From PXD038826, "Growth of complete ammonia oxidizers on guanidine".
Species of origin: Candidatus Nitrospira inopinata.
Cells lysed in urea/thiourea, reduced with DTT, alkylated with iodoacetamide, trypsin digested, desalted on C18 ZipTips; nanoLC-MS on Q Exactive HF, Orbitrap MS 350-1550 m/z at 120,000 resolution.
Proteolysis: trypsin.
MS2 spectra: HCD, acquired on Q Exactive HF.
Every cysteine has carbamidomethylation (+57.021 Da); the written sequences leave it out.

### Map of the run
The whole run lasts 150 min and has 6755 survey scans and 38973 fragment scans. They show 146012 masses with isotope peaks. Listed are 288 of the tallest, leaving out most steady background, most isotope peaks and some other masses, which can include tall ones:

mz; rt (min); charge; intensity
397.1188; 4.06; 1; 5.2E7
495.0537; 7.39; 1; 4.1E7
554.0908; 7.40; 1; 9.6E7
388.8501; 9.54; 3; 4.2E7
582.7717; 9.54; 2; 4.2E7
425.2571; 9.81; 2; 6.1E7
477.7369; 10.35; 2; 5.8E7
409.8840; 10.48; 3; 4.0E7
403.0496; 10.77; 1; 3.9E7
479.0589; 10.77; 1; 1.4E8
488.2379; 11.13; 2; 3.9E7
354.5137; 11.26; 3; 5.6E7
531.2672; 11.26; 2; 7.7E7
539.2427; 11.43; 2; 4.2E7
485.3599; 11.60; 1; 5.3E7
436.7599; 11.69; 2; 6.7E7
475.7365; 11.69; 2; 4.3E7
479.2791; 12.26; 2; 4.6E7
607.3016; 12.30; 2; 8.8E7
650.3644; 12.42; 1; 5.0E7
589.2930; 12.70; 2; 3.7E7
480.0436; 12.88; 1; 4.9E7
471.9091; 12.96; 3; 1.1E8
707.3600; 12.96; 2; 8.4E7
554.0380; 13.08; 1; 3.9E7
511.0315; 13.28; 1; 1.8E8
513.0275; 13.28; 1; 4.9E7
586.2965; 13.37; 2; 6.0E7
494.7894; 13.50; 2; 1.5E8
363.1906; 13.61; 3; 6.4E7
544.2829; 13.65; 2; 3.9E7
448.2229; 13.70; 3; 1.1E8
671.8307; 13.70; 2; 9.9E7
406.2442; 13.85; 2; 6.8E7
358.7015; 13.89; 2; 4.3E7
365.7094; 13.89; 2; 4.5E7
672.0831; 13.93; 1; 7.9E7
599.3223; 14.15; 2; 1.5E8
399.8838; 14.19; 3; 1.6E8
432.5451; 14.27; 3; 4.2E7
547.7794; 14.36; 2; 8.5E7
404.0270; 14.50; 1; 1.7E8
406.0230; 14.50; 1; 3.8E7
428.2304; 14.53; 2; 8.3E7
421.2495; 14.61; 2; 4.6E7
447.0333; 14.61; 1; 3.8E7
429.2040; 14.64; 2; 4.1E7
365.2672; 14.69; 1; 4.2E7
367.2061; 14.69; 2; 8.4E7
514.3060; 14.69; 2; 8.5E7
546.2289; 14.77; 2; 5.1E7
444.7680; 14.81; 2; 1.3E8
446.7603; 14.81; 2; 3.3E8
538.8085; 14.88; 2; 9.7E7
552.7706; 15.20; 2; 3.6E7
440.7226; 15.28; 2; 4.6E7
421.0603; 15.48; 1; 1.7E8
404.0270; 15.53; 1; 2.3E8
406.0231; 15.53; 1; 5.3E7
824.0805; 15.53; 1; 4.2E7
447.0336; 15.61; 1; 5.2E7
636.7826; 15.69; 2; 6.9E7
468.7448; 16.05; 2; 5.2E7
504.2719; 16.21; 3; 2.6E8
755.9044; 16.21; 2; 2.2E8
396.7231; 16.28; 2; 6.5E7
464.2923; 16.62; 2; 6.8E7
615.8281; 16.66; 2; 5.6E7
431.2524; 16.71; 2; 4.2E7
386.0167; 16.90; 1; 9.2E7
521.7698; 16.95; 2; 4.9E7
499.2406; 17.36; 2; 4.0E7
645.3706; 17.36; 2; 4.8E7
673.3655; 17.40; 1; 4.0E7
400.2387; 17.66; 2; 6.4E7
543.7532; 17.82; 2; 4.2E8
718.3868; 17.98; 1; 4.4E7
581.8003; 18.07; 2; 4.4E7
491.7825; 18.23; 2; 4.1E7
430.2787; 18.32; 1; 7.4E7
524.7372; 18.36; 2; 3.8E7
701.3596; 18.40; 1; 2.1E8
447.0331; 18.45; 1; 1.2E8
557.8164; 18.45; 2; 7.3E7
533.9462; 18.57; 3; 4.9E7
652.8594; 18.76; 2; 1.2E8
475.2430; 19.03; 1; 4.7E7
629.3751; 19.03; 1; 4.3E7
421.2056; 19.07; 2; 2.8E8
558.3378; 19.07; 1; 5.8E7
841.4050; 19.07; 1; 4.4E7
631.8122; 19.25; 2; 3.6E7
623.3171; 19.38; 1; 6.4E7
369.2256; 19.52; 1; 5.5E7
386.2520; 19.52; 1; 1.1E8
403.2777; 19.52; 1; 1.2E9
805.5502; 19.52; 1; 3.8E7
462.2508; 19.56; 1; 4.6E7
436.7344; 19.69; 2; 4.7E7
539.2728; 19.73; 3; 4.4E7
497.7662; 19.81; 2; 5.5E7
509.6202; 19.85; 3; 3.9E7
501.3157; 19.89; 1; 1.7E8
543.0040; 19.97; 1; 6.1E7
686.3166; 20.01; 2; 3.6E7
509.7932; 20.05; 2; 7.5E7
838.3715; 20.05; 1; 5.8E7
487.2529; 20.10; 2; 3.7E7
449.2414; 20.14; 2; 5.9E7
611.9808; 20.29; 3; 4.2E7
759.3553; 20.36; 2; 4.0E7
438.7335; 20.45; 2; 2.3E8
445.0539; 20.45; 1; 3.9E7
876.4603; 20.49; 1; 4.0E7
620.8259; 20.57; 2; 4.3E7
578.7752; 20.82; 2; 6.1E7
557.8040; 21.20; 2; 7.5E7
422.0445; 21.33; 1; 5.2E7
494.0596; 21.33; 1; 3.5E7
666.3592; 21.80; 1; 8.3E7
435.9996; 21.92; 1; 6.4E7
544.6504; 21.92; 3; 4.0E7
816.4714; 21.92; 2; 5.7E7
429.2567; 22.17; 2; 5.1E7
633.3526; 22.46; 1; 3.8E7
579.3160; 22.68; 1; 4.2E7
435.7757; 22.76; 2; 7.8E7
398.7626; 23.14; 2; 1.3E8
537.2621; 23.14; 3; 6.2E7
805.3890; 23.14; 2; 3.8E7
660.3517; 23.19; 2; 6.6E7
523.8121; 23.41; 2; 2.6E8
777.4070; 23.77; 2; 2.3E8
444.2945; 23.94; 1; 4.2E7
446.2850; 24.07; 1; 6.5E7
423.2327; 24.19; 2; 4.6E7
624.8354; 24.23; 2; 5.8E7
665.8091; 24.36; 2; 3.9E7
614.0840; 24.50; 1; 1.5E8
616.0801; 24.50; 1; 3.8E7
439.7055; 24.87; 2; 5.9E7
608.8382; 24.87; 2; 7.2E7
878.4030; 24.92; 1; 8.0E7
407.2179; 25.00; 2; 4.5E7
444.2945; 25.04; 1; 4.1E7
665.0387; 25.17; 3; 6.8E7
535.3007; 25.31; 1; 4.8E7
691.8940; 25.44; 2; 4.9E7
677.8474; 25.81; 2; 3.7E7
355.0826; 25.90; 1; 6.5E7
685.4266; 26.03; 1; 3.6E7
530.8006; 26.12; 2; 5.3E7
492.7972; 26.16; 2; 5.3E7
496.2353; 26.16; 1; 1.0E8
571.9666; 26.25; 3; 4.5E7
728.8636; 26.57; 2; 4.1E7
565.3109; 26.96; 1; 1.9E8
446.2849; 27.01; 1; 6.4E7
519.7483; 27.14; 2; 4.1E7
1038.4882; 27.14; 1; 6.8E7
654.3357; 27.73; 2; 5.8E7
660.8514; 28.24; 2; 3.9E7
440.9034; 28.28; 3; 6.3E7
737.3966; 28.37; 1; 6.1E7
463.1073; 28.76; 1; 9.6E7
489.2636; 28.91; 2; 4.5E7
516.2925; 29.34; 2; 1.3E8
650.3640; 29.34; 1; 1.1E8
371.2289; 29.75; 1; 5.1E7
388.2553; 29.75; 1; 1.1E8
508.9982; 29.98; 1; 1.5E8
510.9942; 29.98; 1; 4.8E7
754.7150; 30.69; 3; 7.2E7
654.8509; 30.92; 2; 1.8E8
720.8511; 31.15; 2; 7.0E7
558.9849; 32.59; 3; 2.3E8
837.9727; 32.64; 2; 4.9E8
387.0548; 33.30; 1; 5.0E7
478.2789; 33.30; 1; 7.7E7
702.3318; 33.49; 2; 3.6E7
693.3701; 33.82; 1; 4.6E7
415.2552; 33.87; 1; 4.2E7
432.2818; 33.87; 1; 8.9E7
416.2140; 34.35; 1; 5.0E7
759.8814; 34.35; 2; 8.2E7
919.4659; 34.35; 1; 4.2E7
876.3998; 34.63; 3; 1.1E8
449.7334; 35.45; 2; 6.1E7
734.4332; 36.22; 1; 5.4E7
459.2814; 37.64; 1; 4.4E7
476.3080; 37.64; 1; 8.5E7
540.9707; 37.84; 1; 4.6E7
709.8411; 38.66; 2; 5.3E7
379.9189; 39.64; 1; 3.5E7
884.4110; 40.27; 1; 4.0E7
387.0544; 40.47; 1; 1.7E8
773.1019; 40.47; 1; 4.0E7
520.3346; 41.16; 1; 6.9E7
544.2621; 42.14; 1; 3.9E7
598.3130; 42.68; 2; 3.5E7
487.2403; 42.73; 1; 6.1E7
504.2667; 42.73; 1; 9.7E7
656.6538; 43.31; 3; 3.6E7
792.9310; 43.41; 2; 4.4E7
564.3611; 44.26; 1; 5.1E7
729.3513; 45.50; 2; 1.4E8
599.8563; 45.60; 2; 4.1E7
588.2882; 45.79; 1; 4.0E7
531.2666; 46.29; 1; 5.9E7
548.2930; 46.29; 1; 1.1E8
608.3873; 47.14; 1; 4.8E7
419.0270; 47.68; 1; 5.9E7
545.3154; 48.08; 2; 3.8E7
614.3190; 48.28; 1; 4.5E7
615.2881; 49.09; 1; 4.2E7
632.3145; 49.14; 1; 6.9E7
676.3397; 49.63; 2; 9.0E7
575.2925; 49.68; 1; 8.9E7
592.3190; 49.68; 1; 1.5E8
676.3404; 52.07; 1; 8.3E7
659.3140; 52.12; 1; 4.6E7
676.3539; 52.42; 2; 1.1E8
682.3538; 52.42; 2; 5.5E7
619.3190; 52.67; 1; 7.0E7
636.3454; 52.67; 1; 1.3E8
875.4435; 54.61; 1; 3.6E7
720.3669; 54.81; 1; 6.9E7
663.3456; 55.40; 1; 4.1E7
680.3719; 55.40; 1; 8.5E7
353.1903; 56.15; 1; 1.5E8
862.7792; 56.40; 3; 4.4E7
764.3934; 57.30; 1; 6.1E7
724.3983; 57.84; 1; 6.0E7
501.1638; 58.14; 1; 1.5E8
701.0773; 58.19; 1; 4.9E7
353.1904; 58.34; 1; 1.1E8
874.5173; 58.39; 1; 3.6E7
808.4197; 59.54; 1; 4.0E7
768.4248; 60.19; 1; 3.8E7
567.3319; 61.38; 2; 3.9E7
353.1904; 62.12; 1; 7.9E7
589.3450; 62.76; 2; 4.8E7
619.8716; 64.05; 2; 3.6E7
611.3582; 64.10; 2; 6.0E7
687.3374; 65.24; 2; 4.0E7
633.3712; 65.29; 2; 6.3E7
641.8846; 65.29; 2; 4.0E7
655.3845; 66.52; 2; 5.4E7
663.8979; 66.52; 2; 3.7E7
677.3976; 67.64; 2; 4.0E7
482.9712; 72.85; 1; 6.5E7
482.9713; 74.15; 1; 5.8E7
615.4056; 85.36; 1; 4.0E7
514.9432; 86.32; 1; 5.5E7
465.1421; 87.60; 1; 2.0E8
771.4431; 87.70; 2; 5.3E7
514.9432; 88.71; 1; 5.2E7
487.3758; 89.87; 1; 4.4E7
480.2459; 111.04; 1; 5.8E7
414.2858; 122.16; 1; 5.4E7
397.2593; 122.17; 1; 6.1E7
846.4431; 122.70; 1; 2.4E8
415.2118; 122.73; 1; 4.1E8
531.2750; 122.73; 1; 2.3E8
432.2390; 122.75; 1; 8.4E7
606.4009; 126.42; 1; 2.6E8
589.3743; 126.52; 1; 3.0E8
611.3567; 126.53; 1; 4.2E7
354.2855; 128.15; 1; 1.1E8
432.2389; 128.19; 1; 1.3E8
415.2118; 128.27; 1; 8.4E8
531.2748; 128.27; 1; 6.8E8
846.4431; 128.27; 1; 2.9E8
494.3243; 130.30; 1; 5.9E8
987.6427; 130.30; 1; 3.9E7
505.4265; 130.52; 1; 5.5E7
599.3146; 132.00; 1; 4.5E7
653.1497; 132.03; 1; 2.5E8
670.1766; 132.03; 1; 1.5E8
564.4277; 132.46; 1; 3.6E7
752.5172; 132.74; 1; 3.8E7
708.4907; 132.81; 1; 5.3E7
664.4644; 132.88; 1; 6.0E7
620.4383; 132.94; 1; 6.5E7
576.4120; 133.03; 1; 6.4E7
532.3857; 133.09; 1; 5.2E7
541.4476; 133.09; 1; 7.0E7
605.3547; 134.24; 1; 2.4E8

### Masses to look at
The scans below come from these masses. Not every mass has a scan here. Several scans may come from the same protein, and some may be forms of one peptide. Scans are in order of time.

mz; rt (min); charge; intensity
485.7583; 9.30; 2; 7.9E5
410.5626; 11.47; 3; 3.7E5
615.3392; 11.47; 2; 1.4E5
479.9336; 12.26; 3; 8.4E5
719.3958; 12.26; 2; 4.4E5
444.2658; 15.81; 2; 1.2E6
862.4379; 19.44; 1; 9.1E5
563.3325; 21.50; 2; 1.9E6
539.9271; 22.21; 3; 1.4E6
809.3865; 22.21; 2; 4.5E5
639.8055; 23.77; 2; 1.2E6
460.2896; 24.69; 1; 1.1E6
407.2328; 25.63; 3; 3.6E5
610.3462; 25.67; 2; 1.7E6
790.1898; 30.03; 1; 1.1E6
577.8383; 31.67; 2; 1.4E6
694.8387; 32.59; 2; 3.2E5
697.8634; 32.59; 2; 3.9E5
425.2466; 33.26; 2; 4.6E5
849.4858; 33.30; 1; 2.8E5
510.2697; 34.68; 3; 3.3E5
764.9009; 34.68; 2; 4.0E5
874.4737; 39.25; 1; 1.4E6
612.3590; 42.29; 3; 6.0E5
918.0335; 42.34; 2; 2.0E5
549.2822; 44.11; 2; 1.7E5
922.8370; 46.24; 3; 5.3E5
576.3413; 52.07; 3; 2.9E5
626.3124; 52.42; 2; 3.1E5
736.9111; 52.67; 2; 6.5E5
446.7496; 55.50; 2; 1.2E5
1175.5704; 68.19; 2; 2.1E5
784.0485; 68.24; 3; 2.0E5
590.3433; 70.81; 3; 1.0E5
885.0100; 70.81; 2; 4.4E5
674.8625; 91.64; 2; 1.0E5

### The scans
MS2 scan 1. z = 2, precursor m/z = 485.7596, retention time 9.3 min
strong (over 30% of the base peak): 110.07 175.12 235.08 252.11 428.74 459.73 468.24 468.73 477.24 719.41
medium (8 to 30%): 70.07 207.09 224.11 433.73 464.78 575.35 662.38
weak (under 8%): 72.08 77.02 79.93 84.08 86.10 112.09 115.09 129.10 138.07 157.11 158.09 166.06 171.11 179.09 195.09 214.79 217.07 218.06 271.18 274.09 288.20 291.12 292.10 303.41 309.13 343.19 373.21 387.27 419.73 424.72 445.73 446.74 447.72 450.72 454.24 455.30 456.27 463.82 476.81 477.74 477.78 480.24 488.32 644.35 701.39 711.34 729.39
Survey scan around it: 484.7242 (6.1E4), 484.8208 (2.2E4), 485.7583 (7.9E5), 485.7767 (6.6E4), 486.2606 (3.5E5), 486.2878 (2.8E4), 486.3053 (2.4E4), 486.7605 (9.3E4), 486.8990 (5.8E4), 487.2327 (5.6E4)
Marked peaks:
175.12,y1 +R
288.20,y2 +L
387.27,y3 +V
488.32,y4 +T
575.35,y5 +S
662.38,y6 +S
719.41,y7 +G
428.74,y8++ +H
252.11,b2 +NH
309.13,b3 +G
157.11,y1-H2O
158.09,y1-NH3
271.18,y2-NH3
701.39,y7-H2O
419.73,y8-H2O++
235.08,b2-NH3
291.12,b3-H2O
292.10,b3-NH3
224.11,a2
477.24,precursor-NH3++
195.09,internal-HG
72.08,imm. V
86.10,imm. L/I
110.07,imm. H
112.09,imm. R-NH3
Best match: NHGSSTVLR
ID confidence: 0.99

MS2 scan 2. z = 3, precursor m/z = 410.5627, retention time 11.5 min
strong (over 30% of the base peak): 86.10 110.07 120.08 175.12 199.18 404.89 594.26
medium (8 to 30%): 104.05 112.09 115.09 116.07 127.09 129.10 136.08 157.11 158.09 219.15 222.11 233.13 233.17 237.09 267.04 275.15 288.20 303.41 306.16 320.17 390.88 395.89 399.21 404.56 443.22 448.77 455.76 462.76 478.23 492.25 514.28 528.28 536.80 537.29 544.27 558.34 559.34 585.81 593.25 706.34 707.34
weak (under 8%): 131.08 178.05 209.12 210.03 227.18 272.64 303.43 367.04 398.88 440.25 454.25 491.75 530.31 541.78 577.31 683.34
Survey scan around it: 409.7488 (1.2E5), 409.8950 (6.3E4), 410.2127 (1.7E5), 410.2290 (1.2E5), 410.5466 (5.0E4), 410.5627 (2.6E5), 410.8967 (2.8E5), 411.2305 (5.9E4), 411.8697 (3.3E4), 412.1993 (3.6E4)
Marked peaks:
175.12,y1 +R
306.16,y2 +M
443.22,y3 +H
222.11,y3++
544.27,y4 +T
272.64,y4++
455.76,y7++ +PLR
537.29,y8++ +Y
320.17,b2 +RY
209.12,b3++ +P
530.31,b4 +L
462.76,b7++ +RTH
528.28,b8++ +M
157.11,y1-H2O
158.09,y1-NH3
683.34,y5-NH3
399.21,b3-H2O
454.25,b7-NH3++
404.56,precursor-H2O+++
404.89,precursor-NH3+++
86.10,imm. L/I
104.05,imm. M
110.07,imm. H
112.09,imm. R-NH3
136.08,imm. Y
Best match: RYPLRTHMR
ID confidence: 0.99

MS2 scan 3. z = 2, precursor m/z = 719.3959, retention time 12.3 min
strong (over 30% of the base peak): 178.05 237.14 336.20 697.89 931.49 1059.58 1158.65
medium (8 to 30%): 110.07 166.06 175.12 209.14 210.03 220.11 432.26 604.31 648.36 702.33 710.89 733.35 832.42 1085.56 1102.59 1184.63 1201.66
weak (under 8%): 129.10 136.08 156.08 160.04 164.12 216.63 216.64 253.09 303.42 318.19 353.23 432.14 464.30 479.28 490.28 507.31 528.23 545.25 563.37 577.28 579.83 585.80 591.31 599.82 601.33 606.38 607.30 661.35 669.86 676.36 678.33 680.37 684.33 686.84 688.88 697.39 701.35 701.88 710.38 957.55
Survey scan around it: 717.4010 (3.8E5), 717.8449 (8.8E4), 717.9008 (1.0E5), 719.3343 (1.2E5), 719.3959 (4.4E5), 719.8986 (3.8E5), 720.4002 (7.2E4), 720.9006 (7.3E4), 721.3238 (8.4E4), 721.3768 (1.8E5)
Marked peaks:
175.12,y1 +R
432.26,y3 +KE
604.31,y5 +GD
733.35,y6 +E
832.42,y7 +V
931.49,y8 +V
1102.59,y9 +K[+43.0058]
1201.66,y10 +V
601.33,y10++
669.86,y11++ +H
237.14,b2 +VH
336.20,b3 +V
507.31,b4 +K[+43.0058]
606.38,b5 +V
1085.56,y9-NH3
1184.63,y10-NH3
661.35,y11-NH3++
318.19,b3-H2O
490.28,b4-NH3
209.14,a2
710.89,precursor-NH3++
110.07,imm. H
Best match: VHVK[+43.0058]VVEGDKER
ID confidence: 0.90

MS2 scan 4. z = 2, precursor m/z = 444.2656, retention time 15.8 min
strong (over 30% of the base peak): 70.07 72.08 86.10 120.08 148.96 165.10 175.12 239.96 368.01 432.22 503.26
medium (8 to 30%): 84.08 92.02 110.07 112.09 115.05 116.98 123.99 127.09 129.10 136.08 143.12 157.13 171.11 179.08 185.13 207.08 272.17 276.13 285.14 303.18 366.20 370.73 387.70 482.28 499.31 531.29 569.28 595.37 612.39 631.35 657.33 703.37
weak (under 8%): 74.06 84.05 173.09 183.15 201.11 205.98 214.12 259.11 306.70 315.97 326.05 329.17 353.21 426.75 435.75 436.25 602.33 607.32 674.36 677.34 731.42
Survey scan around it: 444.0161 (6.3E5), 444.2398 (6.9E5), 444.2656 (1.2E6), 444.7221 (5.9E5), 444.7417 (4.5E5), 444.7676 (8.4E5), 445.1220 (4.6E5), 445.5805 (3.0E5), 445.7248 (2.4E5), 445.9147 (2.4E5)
Marked peaks:
175.12,y1 +R
272.17,y2 +P
499.31,y4 +AR
612.39,y5 +L
306.70,y5++
370.73,y6++ +Q
276.13,b2 +FQ
482.28,y4-NH3
595.37,y5-NH3
259.11,b2-NH3
435.75,precursor-NH3++
70.07,imm. P
84.05,imm. Q-NH3
86.10,imm. L/I
112.09,imm. R-NH3
120.08,imm. F
Best match: FQLARPR
ID confidence: 0.95

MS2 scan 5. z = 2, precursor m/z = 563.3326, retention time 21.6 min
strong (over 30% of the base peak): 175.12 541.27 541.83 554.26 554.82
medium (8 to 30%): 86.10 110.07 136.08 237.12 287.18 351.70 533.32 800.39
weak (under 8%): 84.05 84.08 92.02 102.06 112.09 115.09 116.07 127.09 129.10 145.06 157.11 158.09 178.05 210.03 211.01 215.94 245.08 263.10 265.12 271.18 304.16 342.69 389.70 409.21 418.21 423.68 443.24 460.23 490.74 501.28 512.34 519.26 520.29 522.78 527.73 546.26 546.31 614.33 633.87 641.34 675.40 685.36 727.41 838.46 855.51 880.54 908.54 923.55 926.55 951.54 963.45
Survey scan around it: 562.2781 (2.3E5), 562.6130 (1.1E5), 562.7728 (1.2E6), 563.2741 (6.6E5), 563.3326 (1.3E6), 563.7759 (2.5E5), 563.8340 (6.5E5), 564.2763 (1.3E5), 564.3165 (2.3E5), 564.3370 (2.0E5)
Marked peaks: none
Best match: no peptide assigned

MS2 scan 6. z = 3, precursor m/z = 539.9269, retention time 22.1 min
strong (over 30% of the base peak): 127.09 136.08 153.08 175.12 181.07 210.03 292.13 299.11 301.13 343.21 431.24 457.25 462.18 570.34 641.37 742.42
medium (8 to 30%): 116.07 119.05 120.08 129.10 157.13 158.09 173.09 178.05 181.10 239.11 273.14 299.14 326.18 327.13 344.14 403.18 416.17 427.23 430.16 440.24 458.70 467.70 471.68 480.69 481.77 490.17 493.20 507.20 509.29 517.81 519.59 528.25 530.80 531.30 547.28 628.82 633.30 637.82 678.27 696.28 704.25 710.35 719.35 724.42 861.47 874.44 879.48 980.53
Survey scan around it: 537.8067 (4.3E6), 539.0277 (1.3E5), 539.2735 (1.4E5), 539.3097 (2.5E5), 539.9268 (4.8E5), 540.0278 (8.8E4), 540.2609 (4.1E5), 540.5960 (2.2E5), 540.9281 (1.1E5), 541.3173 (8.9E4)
Marked peaks:
175.12,y1 +R
343.21,y3 +PA
457.25,y4 +N
570.34,y5 +I
641.37,y6 +A
742.42,y7 +T
879.48,y8 +H
440.24,y8++
980.53,y9 +T
637.82,y11++ +YM
719.35,y12++ +Y
181.07,b1 +[+43.0058]-H
344.14,b2 +Y
507.20,b3 +Y
158.09,y1-NH3
326.18,y3-NH3
724.42,y7-H2O
861.47,y8-H2O
431.24,y8-H2O++
481.77,y9-H2O++
547.28,y10-H2O++
628.82,y11-H2O++
710.35,y12-H2O++
153.08,a1
173.09,internal-TA
239.11,internal-TH
299.14,internal-YY-CO
327.13,internal-YY
136.08,imm. Y
Best match: [+43.0058]-HYYMTHTAINPAR
ID confidence: 0.90

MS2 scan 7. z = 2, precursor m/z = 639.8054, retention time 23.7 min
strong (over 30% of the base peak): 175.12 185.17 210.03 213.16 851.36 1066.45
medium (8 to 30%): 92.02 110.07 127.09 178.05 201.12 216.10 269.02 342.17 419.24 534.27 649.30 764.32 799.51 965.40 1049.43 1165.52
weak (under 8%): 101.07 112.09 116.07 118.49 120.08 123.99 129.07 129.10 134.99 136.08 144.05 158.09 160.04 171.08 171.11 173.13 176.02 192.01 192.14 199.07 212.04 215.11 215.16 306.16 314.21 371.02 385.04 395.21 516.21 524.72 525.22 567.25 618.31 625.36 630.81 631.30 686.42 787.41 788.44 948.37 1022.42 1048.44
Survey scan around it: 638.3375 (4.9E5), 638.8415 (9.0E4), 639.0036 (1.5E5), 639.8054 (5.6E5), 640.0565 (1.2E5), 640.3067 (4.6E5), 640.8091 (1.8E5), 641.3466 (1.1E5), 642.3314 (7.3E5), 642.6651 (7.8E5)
Marked peaks:
175.12,y1 +R
306.16,y2 +M
419.24,y3 +L
534.27,y4 +D
649.30,y5 +D
764.32,y6 +D
851.36,y7 +S
965.40,y8 +N
1066.45,y9 +T
1165.52,y10 +V
213.16,b2 +IV
314.21,b3 +T
158.09,y1-NH3
948.37,y8-NH3
1048.44,y9-H2O
1049.43,y9-NH3
524.72,y9-H2O++
525.22,y9-NH3++
185.17,a2
173.13,internal-VT-CO
201.12,internal-VT
216.10,internal-TN
112.09,imm. R-NH3
Best match: IVTNSDDDLMR
ID confidence: 0.99

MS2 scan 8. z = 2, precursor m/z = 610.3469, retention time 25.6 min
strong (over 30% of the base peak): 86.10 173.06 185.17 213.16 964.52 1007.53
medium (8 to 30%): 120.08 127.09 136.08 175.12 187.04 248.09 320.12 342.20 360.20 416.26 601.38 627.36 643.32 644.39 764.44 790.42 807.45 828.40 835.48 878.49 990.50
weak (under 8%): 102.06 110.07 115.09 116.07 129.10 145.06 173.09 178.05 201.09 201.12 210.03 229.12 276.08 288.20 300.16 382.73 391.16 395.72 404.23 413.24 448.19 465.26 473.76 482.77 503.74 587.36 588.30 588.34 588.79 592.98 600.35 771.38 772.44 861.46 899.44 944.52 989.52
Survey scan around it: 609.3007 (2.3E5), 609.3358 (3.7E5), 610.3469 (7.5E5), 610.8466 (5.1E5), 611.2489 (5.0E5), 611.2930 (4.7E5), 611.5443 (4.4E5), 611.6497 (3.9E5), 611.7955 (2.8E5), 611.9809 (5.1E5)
Marked peaks:
175.12,y1 +R
288.20,y2 +L
416.26,y3 +Q
587.36,y4 +K[+43.0058]
644.39,y5 +G
807.45,y6 +Y
404.23,y6++
878.49,y7 +A
1007.53,y8 +E
213.16,b2 +LV
342.20,b3 +E
413.24,b4 +A
627.36,y5-NH3
790.42,y6-NH3
395.72,y6-NH3++
861.46,y7-NH3
989.52,y8-H2O
990.50,y8-NH3
185.17,a2
173.09,internal-EA-CO
201.09,internal-EA
201.12,internal-VE-CO
229.12,internal-VE
300.16,internal-VEA
86.10,imm. L/I
102.06,imm. E
136.08,imm. Y
Best match: LVEAYGK[+43.0058]QLR
ID confidence: 0.90

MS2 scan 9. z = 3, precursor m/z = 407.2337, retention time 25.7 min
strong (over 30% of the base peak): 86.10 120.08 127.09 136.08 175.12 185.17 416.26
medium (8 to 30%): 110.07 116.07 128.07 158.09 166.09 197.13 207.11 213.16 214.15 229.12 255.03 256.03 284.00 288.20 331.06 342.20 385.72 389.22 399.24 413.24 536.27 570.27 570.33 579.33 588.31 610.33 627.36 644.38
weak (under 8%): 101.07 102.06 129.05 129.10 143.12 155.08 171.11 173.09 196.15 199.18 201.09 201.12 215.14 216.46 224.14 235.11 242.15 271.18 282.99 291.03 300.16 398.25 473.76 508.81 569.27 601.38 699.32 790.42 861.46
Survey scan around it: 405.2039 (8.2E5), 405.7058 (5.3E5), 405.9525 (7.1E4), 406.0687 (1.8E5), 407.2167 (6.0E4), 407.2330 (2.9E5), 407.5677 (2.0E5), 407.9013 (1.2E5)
Same neutral mass as scan 8, at another charge and at about the same time. Recurring here: that scan's b2, b3, b4, y1, y2, y3 and y5.
Marked peaks:
175.12,y1 +R
288.20,y2 +L
416.26,y3 +Q
644.38,y5 +GK[+43.0058]
213.16,b2 +LV
342.20,b3 +E
413.24,b4 +A
158.09,y1-NH3
271.18,y2-NH3
398.25,y3-H2O
399.24,y3-NH3
570.33,y4-NH3
627.36,y5-NH3
790.42,y6-NH3
861.46,y7-NH3
185.17,a2
173.09,internal-EA-CO
201.09,internal-EA
201.12,internal-VE-CO
207.11,internal-AY-CO
214.15,internal-QL-CO
229.12,internal-VE
235.11,internal-AY
242.15,internal-QL
300.16,internal-VEA
86.10,imm. L/I
101.07,imm. Q
102.06,imm. E
136.08,imm. Y
Best match: LVEAYGK[+43.0058]QLR
ID confidence: 0.90

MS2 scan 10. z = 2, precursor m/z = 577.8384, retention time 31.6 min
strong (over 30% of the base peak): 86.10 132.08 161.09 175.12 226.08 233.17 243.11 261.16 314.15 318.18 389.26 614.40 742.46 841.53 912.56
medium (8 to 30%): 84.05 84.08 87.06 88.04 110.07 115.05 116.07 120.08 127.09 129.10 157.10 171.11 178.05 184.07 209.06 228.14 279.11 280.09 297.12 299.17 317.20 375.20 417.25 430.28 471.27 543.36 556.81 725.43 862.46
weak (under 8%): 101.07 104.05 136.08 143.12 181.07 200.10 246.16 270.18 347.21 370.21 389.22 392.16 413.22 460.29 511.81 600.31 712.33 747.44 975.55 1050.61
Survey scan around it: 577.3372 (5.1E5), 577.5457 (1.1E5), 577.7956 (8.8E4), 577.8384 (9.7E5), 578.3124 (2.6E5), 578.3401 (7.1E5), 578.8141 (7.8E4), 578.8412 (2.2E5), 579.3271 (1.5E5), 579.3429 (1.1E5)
Marked peaks:
175.12,y1 +R
246.16,y2 +A
317.20,y3 +A
430.28,y4 +L
543.36,y5 +I
614.40,y6 +A
742.46,y7 +Q
841.53,y8 +V
912.56,y9 +A
243.11,b2 +NQ
314.15,b3 +A
413.22,b4 +V
725.43,y7-NH3
226.08,b2-NH3
297.12,b3-NH3
87.06,a1
143.12,internal-AV-CO
171.11,internal-AV
200.10,internal-QA
228.14,internal-VQ
299.17,internal-QAV
370.21,internal-AVQA
84.05,imm. Q-NH3
86.10,imm. L/I
101.07,imm. Q
Best match: NQAVQAILAAR
ID confidence: 0.99

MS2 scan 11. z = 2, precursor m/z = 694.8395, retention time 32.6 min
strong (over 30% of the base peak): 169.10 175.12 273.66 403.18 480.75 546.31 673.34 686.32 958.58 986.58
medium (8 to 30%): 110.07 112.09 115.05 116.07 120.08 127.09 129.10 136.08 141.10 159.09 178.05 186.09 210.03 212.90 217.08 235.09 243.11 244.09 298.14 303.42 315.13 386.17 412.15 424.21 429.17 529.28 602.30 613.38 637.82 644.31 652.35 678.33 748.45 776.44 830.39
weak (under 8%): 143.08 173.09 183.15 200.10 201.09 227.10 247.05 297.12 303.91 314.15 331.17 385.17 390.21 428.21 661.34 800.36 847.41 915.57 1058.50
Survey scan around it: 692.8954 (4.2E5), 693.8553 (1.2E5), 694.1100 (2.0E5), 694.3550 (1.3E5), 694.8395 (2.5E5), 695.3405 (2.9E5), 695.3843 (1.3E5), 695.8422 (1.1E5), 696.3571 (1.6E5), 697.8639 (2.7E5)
Marked peaks:
175.12,y1 +R
546.31,y5
661.34,y6 +D
331.17,y6++
847.41,y7 +W
424.21,y7++
480.75,y8++ +L
602.30,y11++ +GAD
637.82,y12++ +A
115.05,b1 +[+43.0058]-A
186.09,b2 +A
243.11,b3 +G
314.15,b4 +A
429.17,b5 +D
529.28,y5-NH3
644.31,y6-NH3
830.39,y7-NH3
1058.50,y9-NH3
686.32,precursor-NH3++
200.10,internal-AGA
244.09,internal-GAD
315.13,internal-AGAD
112.09,imm. R-NH3
159.09,imm. W
Best match: [+43.0058]-AAGADLWDGSARR
ID confidence: 0.85

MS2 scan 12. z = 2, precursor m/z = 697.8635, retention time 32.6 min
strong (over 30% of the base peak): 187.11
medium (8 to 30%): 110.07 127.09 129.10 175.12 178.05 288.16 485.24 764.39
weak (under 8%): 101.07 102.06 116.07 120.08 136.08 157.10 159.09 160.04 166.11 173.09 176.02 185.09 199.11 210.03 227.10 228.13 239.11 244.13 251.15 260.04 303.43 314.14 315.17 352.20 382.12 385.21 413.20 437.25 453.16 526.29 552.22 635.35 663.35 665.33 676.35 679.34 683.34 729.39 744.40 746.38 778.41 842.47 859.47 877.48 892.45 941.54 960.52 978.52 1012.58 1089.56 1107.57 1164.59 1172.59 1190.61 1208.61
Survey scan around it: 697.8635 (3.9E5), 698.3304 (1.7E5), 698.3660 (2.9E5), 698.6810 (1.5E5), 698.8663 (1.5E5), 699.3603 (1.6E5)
Marked peaks:
187.11,y2 +PA
288.16,y3 +T
185.09,b2 +SP
314.14,b3 +E
413.20,b4 +V
526.29,b5 +I
663.35,b6 +H
764.39,b7 +T
877.48,b8 +L
978.52,b9 +T
1107.57,b10 +E
1208.61,b11 +T
746.38,b7-H2O
859.47,b8-H2O
960.52,b9-H2O
1089.56,b10-H2O
1190.61,b11-H2O
157.10,a2
385.21,a4
635.35,a6
199.11,internal-TP
227.10,internal-PE
239.11,internal-HT
251.15,internal-IH
352.20,internal-IHT
102.06,imm. E
110.07,imm. H
Best match: SPEVIHTLTETPA
ID confidence: 0.99

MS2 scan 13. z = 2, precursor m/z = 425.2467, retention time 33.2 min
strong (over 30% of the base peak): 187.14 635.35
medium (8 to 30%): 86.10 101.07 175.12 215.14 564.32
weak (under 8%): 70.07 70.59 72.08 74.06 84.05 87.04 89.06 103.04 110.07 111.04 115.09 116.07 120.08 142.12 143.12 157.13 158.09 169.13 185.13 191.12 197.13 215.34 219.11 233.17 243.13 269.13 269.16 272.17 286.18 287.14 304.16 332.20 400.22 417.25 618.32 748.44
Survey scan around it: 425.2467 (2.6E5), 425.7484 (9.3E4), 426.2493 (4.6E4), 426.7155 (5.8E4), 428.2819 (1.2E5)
Marked peaks:
175.12,y1 +R
304.16,y2 +E
417.25,y3 +L
564.32,y4 +F
635.35,y5 +A
748.44,y6 +L
215.14,b2 +TL
286.18,b3 +A
158.09,y1-NH3
287.14,y2-NH3
400.22,y3-NH3
618.32,y5-NH3
197.13,b2-H2O
74.06,a1
187.14,a2
157.13,internal-LA-CO
185.13,internal-LA
191.12,internal-AF-CO
219.11,internal-AF
243.13,internal-LE
332.20,internal-LAF
84.05,imm. E-H2O
86.10,imm. L/I
120.08,imm. F
Best match: TLAFLER
ID confidence: 0.99

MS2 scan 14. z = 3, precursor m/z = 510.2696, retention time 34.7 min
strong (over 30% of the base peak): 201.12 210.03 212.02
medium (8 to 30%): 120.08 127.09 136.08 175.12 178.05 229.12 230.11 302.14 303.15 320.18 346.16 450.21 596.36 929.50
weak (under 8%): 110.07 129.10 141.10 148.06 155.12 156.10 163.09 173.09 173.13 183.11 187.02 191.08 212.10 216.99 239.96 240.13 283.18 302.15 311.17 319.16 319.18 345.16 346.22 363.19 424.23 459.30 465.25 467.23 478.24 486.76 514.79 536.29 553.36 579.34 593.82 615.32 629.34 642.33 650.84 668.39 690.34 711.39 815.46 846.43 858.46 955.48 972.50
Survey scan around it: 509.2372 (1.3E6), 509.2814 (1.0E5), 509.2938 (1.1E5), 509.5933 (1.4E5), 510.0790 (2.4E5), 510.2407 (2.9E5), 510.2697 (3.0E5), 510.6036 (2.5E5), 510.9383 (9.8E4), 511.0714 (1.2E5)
Marked peaks:
175.12,y1 +R
346.22,y2 +K[+43.0058]
459.30,y3 +I
596.36,y4 +H
711.39,y5 +D
858.46,y6 +F
972.50,y7 +N
486.76,y7++
536.29,y8++ +V
615.32,y10++ +GT
650.84,y11++ +A
229.12,b2 +DI
579.34,y4-NH3
955.48,y7-NH3
478.24,y7-NH3++
642.33,y11-NH3++
201.12,a2
212.10,internal-AGT-H2O
230.11,internal-AGT
110.07,imm. H
120.08,imm. F
Best match: DIAGTVNFDHIK[+43.0058]R
ID confidence: 0.90

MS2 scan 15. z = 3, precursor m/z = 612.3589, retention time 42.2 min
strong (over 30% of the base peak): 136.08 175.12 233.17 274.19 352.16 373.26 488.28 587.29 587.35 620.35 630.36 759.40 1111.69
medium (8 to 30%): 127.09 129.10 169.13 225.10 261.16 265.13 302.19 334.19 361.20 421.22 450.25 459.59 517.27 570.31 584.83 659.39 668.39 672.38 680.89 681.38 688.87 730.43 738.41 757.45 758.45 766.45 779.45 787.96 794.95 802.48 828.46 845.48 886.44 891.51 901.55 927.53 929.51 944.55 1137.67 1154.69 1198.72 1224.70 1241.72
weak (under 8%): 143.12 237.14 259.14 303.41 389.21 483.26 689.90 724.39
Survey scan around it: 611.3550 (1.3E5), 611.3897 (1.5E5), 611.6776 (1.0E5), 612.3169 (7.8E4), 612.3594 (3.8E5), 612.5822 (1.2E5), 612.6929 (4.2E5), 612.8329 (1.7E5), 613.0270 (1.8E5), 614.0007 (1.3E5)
Marked peaks:
175.12,y1 +R
274.19,y2 +V
373.26,y3 +V
488.28,y4 +D
587.35,y5 +V
758.45,y6 +K[+43.0058]
845.48,y7 +S
944.55,y8 +V
1154.69,y10 +PI
1241.72,y11 +S
689.90,y12++ +H
787.96,y14++ +PV
261.16,b2 +IF
681.38,b6
891.51,b8 +PI
828.46,y7-NH3
927.53,y8-NH3
1137.67,y10-NH3
1224.70,y11-NH3
680.89,y12-H2O++
730.43,y13-H2O++
779.45,y14-NH3++
233.17,a2
225.10,internal-HS
237.14,internal-VH
259.14,internal-SK[+43.0058]
334.19,internal-PVH
421.22,internal-PVHS
Best match: IFPVHSPIVSK[+43.0058]VDVVR
ID confidence: 0.90

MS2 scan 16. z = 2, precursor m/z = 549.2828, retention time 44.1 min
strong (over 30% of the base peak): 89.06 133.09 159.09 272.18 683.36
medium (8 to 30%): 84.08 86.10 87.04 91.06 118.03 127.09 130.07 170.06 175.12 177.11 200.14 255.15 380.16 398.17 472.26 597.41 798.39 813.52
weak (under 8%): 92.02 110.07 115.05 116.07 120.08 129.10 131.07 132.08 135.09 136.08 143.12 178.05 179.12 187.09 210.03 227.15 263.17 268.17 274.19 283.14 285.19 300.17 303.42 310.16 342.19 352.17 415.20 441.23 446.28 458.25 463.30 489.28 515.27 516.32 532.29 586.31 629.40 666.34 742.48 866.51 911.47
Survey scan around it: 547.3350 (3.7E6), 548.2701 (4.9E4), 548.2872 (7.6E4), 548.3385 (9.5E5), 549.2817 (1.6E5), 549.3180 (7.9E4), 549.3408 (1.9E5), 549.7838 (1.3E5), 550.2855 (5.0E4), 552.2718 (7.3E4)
Marked peaks:
175.12,y1 +R
458.25,y3 +PW
515.27,y4 +G
586.31,y5 +A
683.36,y6 +P
342.19,y6++
798.39,y7 +D
911.47,y8 +L
300.17,b2 +WL
415.20,b3 +D
441.23,y3-NH3
666.34,y6-NH3
272.18,a2
86.10,imm. L/I
159.09,imm. W
Best match: WLDPAGPWR
ID confidence: 0.99

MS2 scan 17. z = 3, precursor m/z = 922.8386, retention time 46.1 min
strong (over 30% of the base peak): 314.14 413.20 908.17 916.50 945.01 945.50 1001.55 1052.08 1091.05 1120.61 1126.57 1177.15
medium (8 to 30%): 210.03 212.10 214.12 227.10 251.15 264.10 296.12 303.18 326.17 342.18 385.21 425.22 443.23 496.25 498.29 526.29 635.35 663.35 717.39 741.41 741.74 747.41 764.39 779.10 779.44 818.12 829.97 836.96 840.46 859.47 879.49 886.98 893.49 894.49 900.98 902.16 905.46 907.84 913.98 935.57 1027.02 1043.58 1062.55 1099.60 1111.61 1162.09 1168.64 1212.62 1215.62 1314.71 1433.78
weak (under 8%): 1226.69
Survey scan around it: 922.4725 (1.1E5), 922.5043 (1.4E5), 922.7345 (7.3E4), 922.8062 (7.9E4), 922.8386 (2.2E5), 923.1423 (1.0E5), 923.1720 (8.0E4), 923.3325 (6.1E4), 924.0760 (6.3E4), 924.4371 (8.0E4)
Marked peaks:
1120.61,y9
779.44,y14++
829.97,y15++ +T
894.49,y16++ +E
945.01,y17++ +T
1001.55,y18++ +L
1052.08,y19++ +T
1177.15,y21++ +IH
1226.69,y22++ +V
893.49,y24+++ +PE
314.14,b3 +SPE
413.20,b4 +V
526.29,b5 +I
663.35,b6 +H
764.39,b7 +T
1111.61,y20-H2O++
1168.64,y21-NH3++
296.12,b3-H2O
859.47,b8-H2O
385.21,a4
498.29,a5
635.35,a6
916.50,precursor-H2O+++
227.10,internal-PE
251.15,internal-IH
326.17,internal-PEV
Best match: SPEVIHTLTETPAGVLSPYRETVLR isolated at M+1
ID confidence: 0.90

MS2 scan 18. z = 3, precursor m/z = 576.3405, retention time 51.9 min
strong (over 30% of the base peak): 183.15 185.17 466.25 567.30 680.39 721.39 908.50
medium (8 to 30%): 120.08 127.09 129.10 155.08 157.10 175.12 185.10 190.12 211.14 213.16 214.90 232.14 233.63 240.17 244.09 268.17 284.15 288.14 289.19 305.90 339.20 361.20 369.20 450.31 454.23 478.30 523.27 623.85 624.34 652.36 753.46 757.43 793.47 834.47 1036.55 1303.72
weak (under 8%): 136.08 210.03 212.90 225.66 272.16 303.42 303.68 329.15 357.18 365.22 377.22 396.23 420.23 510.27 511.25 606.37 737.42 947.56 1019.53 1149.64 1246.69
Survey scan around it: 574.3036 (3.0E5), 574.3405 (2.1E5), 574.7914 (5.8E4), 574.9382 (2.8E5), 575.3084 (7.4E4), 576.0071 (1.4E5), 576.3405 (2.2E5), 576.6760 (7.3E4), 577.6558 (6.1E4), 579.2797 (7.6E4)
Marked peaks:
175.12,y1 +R
232.14,y2 +G
369.20,y3 +H
185.10,y3++
466.25,y4 +P
233.63,y4++
567.30,y5 +T
284.15,y5++
680.39,y6 +I
793.47,y7 +L
908.50,y8 +D
1036.55,y9 +Q
1149.64,y10 +I
1246.69,y11 +P
623.85,y11++
1303.72,y12 +G
652.36,y12++
757.43,y14++ +PL
213.16,b2 +IV
1019.53,y9-NH3
510.27,y9-NH3++
185.17,a2
127.09,internal-GP-CO
155.08,internal-GP
183.15,internal-PL-CO
211.14,internal-PL
244.09,internal-QD
268.17,internal-PLG
339.20,internal-PIQ
357.18,internal-IQD
365.22,internal-PLGP
396.23,internal-GPIQ
454.23,internal-PIQD
478.30,internal-PLGPI
Best match: IVPLGPIQDLITPHGR isolated at M+1
ID confidence: 0.99

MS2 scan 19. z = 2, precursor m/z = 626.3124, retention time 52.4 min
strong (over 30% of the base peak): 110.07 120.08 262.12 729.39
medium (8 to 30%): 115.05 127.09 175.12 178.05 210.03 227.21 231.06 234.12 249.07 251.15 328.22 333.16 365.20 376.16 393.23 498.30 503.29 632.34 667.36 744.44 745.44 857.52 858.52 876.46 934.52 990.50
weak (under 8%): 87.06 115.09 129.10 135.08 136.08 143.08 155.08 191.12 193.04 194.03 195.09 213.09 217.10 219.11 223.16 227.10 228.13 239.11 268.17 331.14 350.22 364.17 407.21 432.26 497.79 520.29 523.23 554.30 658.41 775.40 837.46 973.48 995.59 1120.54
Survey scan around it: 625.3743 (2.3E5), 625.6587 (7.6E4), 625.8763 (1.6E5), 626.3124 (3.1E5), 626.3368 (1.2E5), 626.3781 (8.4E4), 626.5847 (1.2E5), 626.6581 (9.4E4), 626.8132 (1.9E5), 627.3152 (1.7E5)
Marked peaks:
175.12,y1 +R
432.26,y4 +SAV
503.29,y5 +A
632.34,y6 +E
729.39,y7 +P
365.20,y7++
876.46,y8 +F
990.50,y9 +N
115.05,b1 +[+43.0058]-A
262.12,b2 +F
376.16,b3 +N
523.23,b4 +F
973.48,y9-NH3
1120.54,y10-NH3
87.06,a1
234.12,a2
227.10,internal-PE
120.08,imm. F
Best match: [+43.0058]-AFNFPEASAVR
ID confidence: 0.80

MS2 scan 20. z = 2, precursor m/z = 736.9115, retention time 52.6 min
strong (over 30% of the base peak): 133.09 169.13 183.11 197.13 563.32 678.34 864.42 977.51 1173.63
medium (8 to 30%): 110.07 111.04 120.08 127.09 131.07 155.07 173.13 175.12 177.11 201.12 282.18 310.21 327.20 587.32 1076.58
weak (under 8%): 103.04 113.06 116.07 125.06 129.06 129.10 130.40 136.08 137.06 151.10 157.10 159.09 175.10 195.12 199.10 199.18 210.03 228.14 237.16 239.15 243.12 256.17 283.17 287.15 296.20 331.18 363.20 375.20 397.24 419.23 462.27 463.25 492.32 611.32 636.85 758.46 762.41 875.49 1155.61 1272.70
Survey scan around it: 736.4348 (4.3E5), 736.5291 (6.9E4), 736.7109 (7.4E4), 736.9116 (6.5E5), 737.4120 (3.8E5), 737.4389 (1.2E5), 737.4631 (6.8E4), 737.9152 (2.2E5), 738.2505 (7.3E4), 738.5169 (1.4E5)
Marked peaks:
175.12,y1 +R
363.20,y3 +TS
462.27,y4 +V
563.32,y5 +T
678.34,y6 +D
864.42,y7 +W
977.51,y8 +L
1076.58,y9 +V
1173.63,y10 +P
587.32,y10++
1272.70,y11 +V
636.85,y11++
201.12,b2 +VT
397.24,b4 +VP
1155.61,y10-H2O
183.11,b2-H2O
282.18,b3-H2O
173.13,a2
169.13,internal-VP-CO
197.13,internal-VP
296.20,internal-VPV
310.21,internal-PVL
611.32,internal-PVLWD
159.09,imm. W
Best match: VTVPVLWDTVTSR
ID confidence: 0.99

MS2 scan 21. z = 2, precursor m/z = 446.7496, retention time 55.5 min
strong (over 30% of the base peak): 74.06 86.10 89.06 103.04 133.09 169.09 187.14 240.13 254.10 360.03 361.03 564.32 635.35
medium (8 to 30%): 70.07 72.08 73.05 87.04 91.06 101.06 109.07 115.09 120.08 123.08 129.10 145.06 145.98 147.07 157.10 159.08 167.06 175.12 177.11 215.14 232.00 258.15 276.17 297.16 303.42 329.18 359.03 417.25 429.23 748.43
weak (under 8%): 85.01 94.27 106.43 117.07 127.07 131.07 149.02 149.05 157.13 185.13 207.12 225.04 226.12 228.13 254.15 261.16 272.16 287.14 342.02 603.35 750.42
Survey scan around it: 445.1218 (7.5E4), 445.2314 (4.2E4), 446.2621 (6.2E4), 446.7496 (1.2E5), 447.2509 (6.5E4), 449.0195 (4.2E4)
Relative to scan 13, the neutral mass is about 43.01 Da heavier. The peaks in common include scan 13's y1, y3, y4, y5 and y6. Moved by the same mass: that scan's b2 to 258.15, b3 to 329.18.
Marked peaks:
175.12,y1 +R
417.25,y3 +LE
564.32,y4 +F
635.35,y5 +A
748.43,y6 +L
145.06,b1 +[+43.0058]-T
258.15,b2 +L
329.18,b3 +A
287.14,y2-NH3
240.13,b2-H2O
117.07,a1
74.06,imm. T
86.10,imm. L/I
120.08,imm. F
Best match: [+43.0058]-TLAFLER
ID confidence: 0.90

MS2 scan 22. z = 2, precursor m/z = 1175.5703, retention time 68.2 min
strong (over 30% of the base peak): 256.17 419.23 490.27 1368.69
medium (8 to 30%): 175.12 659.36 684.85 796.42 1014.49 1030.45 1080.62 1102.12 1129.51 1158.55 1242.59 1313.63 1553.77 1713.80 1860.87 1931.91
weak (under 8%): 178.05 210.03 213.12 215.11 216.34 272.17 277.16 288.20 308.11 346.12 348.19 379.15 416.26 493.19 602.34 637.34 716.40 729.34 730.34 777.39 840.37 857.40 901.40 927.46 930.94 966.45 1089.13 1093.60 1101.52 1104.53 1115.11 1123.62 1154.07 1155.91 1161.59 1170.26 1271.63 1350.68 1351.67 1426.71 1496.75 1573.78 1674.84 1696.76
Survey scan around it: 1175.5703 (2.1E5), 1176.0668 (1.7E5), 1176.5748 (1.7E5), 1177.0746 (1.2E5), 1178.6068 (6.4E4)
Marked peaks:
175.12,y1 +R
288.20,y2 +L
416.26,y3 +Q
602.34,y4 +W
659.36,y5 +G
796.42,y6 +H
927.46,y7 +M
1014.49,y8 +S
1101.52,y9 +S
1158.55,y10 +G
1271.63,y11 +L
1368.69,y12 +P
684.85,y12++
1496.75,y13 +Q
1553.77,y14 +G
777.39,y14++
1713.80,y15 +C
857.40,y15++
1860.87,y16 +F
930.94,y16++
1931.91,y17 +A
966.45,y17++
1104.53,y19++ +LY
256.17,b2 +[+43.0058]-VL
419.23,b3 +Y
490.27,b4 +A
637.34,b5 +F
1350.68,y12-H2O
1351.67,y12-NH3
1696.76,y15-NH3
277.16,internal-LY
308.11,internal-FC
346.12,internal-CGQ
348.19,internal-LYA
379.15,internal-AFC
493.19,internal-FCGQ
Best match: [+43.0058]-VLYAFCGQPLGSSMHGWQLR
ID confidence: 0.90

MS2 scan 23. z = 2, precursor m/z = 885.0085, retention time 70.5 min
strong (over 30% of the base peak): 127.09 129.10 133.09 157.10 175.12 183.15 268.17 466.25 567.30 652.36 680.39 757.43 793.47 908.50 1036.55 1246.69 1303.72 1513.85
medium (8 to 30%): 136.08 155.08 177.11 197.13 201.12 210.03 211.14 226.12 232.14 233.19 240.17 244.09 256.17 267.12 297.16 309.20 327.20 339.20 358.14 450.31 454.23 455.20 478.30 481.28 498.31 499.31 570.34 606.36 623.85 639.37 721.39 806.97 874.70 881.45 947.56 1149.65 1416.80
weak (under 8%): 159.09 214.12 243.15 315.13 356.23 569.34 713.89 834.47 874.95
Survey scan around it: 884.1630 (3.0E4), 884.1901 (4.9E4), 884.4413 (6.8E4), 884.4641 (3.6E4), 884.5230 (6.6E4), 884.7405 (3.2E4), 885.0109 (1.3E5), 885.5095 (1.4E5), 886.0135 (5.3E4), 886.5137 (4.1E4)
Marked peaks:
175.12,y1 +R
232.14,y2 +G
466.25,y4 +PH
567.30,y5 +T
680.39,y6 +I
793.47,y7 +L
908.50,y8 +D
1036.55,y9 +Q
1149.65,y10 +I
1246.69,y11 +P
623.85,y11++
1303.72,y12 +G
652.36,y12++
1416.80,y13 +L
1513.85,y14 +P
757.43,y14++
806.97,y15++ +V
157.10,b1 +[+43.0058]-I
256.17,b2 +V
129.10,a1
127.09,internal-GP-CO
155.08,internal-GP
183.15,internal-PL-CO
197.13,internal-VP
211.14,internal-PL
244.09,internal-QD
268.17,internal-PLG
339.20,internal-PIQ
454.23,internal-PIQD
478.30,internal-PLGPI
606.36,internal-PLGPIQ
Best match: [+43.0058]-IVPLGPIQDLITPHGR
ID confidence: 0.85

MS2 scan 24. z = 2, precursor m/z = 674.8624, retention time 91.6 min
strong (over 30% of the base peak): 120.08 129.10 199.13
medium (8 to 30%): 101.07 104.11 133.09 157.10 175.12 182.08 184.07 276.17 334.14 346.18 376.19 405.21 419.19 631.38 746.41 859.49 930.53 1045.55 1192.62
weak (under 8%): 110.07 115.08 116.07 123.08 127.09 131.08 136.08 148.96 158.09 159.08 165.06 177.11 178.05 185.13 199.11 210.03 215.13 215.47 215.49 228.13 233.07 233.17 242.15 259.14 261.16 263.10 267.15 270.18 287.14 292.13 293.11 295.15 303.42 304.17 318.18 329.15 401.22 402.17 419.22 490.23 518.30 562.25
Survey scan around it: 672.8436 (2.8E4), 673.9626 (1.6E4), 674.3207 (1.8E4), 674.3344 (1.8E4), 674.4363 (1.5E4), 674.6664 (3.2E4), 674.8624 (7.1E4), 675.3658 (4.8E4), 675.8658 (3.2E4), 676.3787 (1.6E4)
Marked peaks:
175.12,y1 +R
276.17,y2 +T
405.21,y3 +E
518.30,y4 +L
631.38,y5 +L
746.41,y6 +D
859.49,y7 +L
930.53,y8 +A
1045.55,y9 +D
1192.62,y10 +F
157.10,b1 +[+43.0058]-L
304.17,b2 +F
419.19,b3 +D
490.23,b4 +A
158.09,y1-NH3
259.14,y2-NH3
129.10,a1
185.13,internal-AL
263.10,internal-FD
334.14,internal-FDA
120.08,imm. F
Best match: [+43.0058]-LFDALDLLETR
ID confidence: 0.85

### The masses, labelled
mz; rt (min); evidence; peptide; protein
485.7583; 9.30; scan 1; NHGSSTVLR; OmpA-like domain-containing protein (A0A0S4KR14)
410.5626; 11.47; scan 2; RYPLRTHMR; OmpA-like domain-containing protein (A0A0S4KR14)
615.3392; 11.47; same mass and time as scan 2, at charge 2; RYPLRTHMR; OmpA-like domain-containing protein (A0A0S4KR14)
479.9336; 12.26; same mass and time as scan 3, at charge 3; VHVK[+43.0058]VVEGDKER; rplS
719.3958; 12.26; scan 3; VHVK[+43.0058]VVEGDKER; rplS
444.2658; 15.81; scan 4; FQLARPR; OmpA-like domain-containing protein (A0A0S4KR14)
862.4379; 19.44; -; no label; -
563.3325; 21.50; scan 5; no label; -
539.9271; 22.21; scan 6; [+43.0058]-HYYMTHTAINPAR; yqjG
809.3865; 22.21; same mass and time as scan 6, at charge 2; [+43.0058]-HYYMTHTAINPAR; yqjG
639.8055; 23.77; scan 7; IVTNSDDDLMR; yqjG
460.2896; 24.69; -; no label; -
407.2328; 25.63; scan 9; LVEAYGK[+43.0058]QLR; OmpA-like domain-containing protein (A0A0S4KR14)
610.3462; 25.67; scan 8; LVEAYGK[+43.0058]QLR; OmpA-like domain-containing protein (A0A0S4KR14)
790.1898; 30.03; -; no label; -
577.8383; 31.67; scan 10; NQAVQAILAAR; OmpA-like domain-containing protein (A0A0S4KR14)
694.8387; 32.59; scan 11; [+43.0058]-AAGADLWDGSARR; OmpA-like domain-containing protein (A0A0S4KR14)
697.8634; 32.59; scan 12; SPEVIHTLTETPA; OmpA-like domain-containing protein (A0A0S4KR14)
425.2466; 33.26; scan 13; TLAFLER; OmpA-like domain-containing protein (A0A0S4KR14)
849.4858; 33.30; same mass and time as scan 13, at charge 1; TLAFLER; OmpA-like domain-containing protein (A0A0S4KR14)
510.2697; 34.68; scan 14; DIAGTVNFDHIK[+43.0058]R; yqjG
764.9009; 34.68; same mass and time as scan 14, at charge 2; DIAGTVNFDHIK[+43.0058]R; yqjG
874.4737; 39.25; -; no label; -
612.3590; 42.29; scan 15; IFPVHSPIVSK[+43.0058]VDVVR; rplS
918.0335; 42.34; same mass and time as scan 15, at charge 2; IFPVHSPIVSK[+43.0058]VDVVR; rplS
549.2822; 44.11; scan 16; WLDPAGPWR; OmpA-like domain-containing protein (A0A0S4KR14)
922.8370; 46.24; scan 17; SPEVIHTLTETPAGVLSPYRETVLR isolated at M+1; OmpA-like domain-containing protein (A0A0S4KR14)
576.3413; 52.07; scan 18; IVPLGPIQDLITPHGR isolated at M+1; yqjG
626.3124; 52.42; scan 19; [+43.0058]-AFNFPEASAVR (uncertain); OmpA-like domain-containing protein (A0A0S4KR14), if the peptide is right
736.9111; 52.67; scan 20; VTVPVLWDTVTSR; yqjG
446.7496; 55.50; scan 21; [+43.0058]-TLAFLER; OmpA-like domain-containing protein (A0A0S4KR14)
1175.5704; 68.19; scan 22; [+43.0058]-VLYAFCGQPLGSSMHGWQLR; OmpA-like domain-containing protein (A0A0S4KR14)
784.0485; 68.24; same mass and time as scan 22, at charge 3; [+43.0058]-VLYAFCGQPLGSSMHGWQLR; OmpA-like domain-containing protein (A0A0S4KR14)
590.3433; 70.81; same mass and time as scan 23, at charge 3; [+43.0058]-IVPLGPIQDLITPHGR; yqjG
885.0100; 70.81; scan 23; [+43.0058]-IVPLGPIQDLITPHGR; yqjG
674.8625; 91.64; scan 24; [+43.0058]-LFDALDLLETR; yqjG

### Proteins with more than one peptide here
- Scans 1, 2, 4, 8, 9, 10, 11, 12, 13, 16, 17, 21 and 22: 11 peptides of OmpA-like domain-containing protein (NITINOP_1832, A0A0S4KR14, Candidatus Nitrospira). These scans cover residues 382-394, 494-502, 541-547, 607-617, 1622-1641, 1764-1772, 1985-1993, 2163-2172, 2186-2210 and 2422-2428 of its 2472 residues. Scan 19 may belong here too.
- Scans 3 and 15: 2 peptides of Large ribosomal subunit protein bL19 (rplS, A0A0S4KV06, Candidatus Nitrospira). These scans cover residues 27-38 and 72-87 of its 138 residues.
- Scans 6, 7, 14, 18, 20, 23 and 24: 6 peptides of Glutathionyl-hydroquinone reductase YqjG (yqjG, A0A0S4KQZ2, Candidatus Nitrospira). These scans cover residues 118-141, 200-210 and 269-310 of its 314 residues.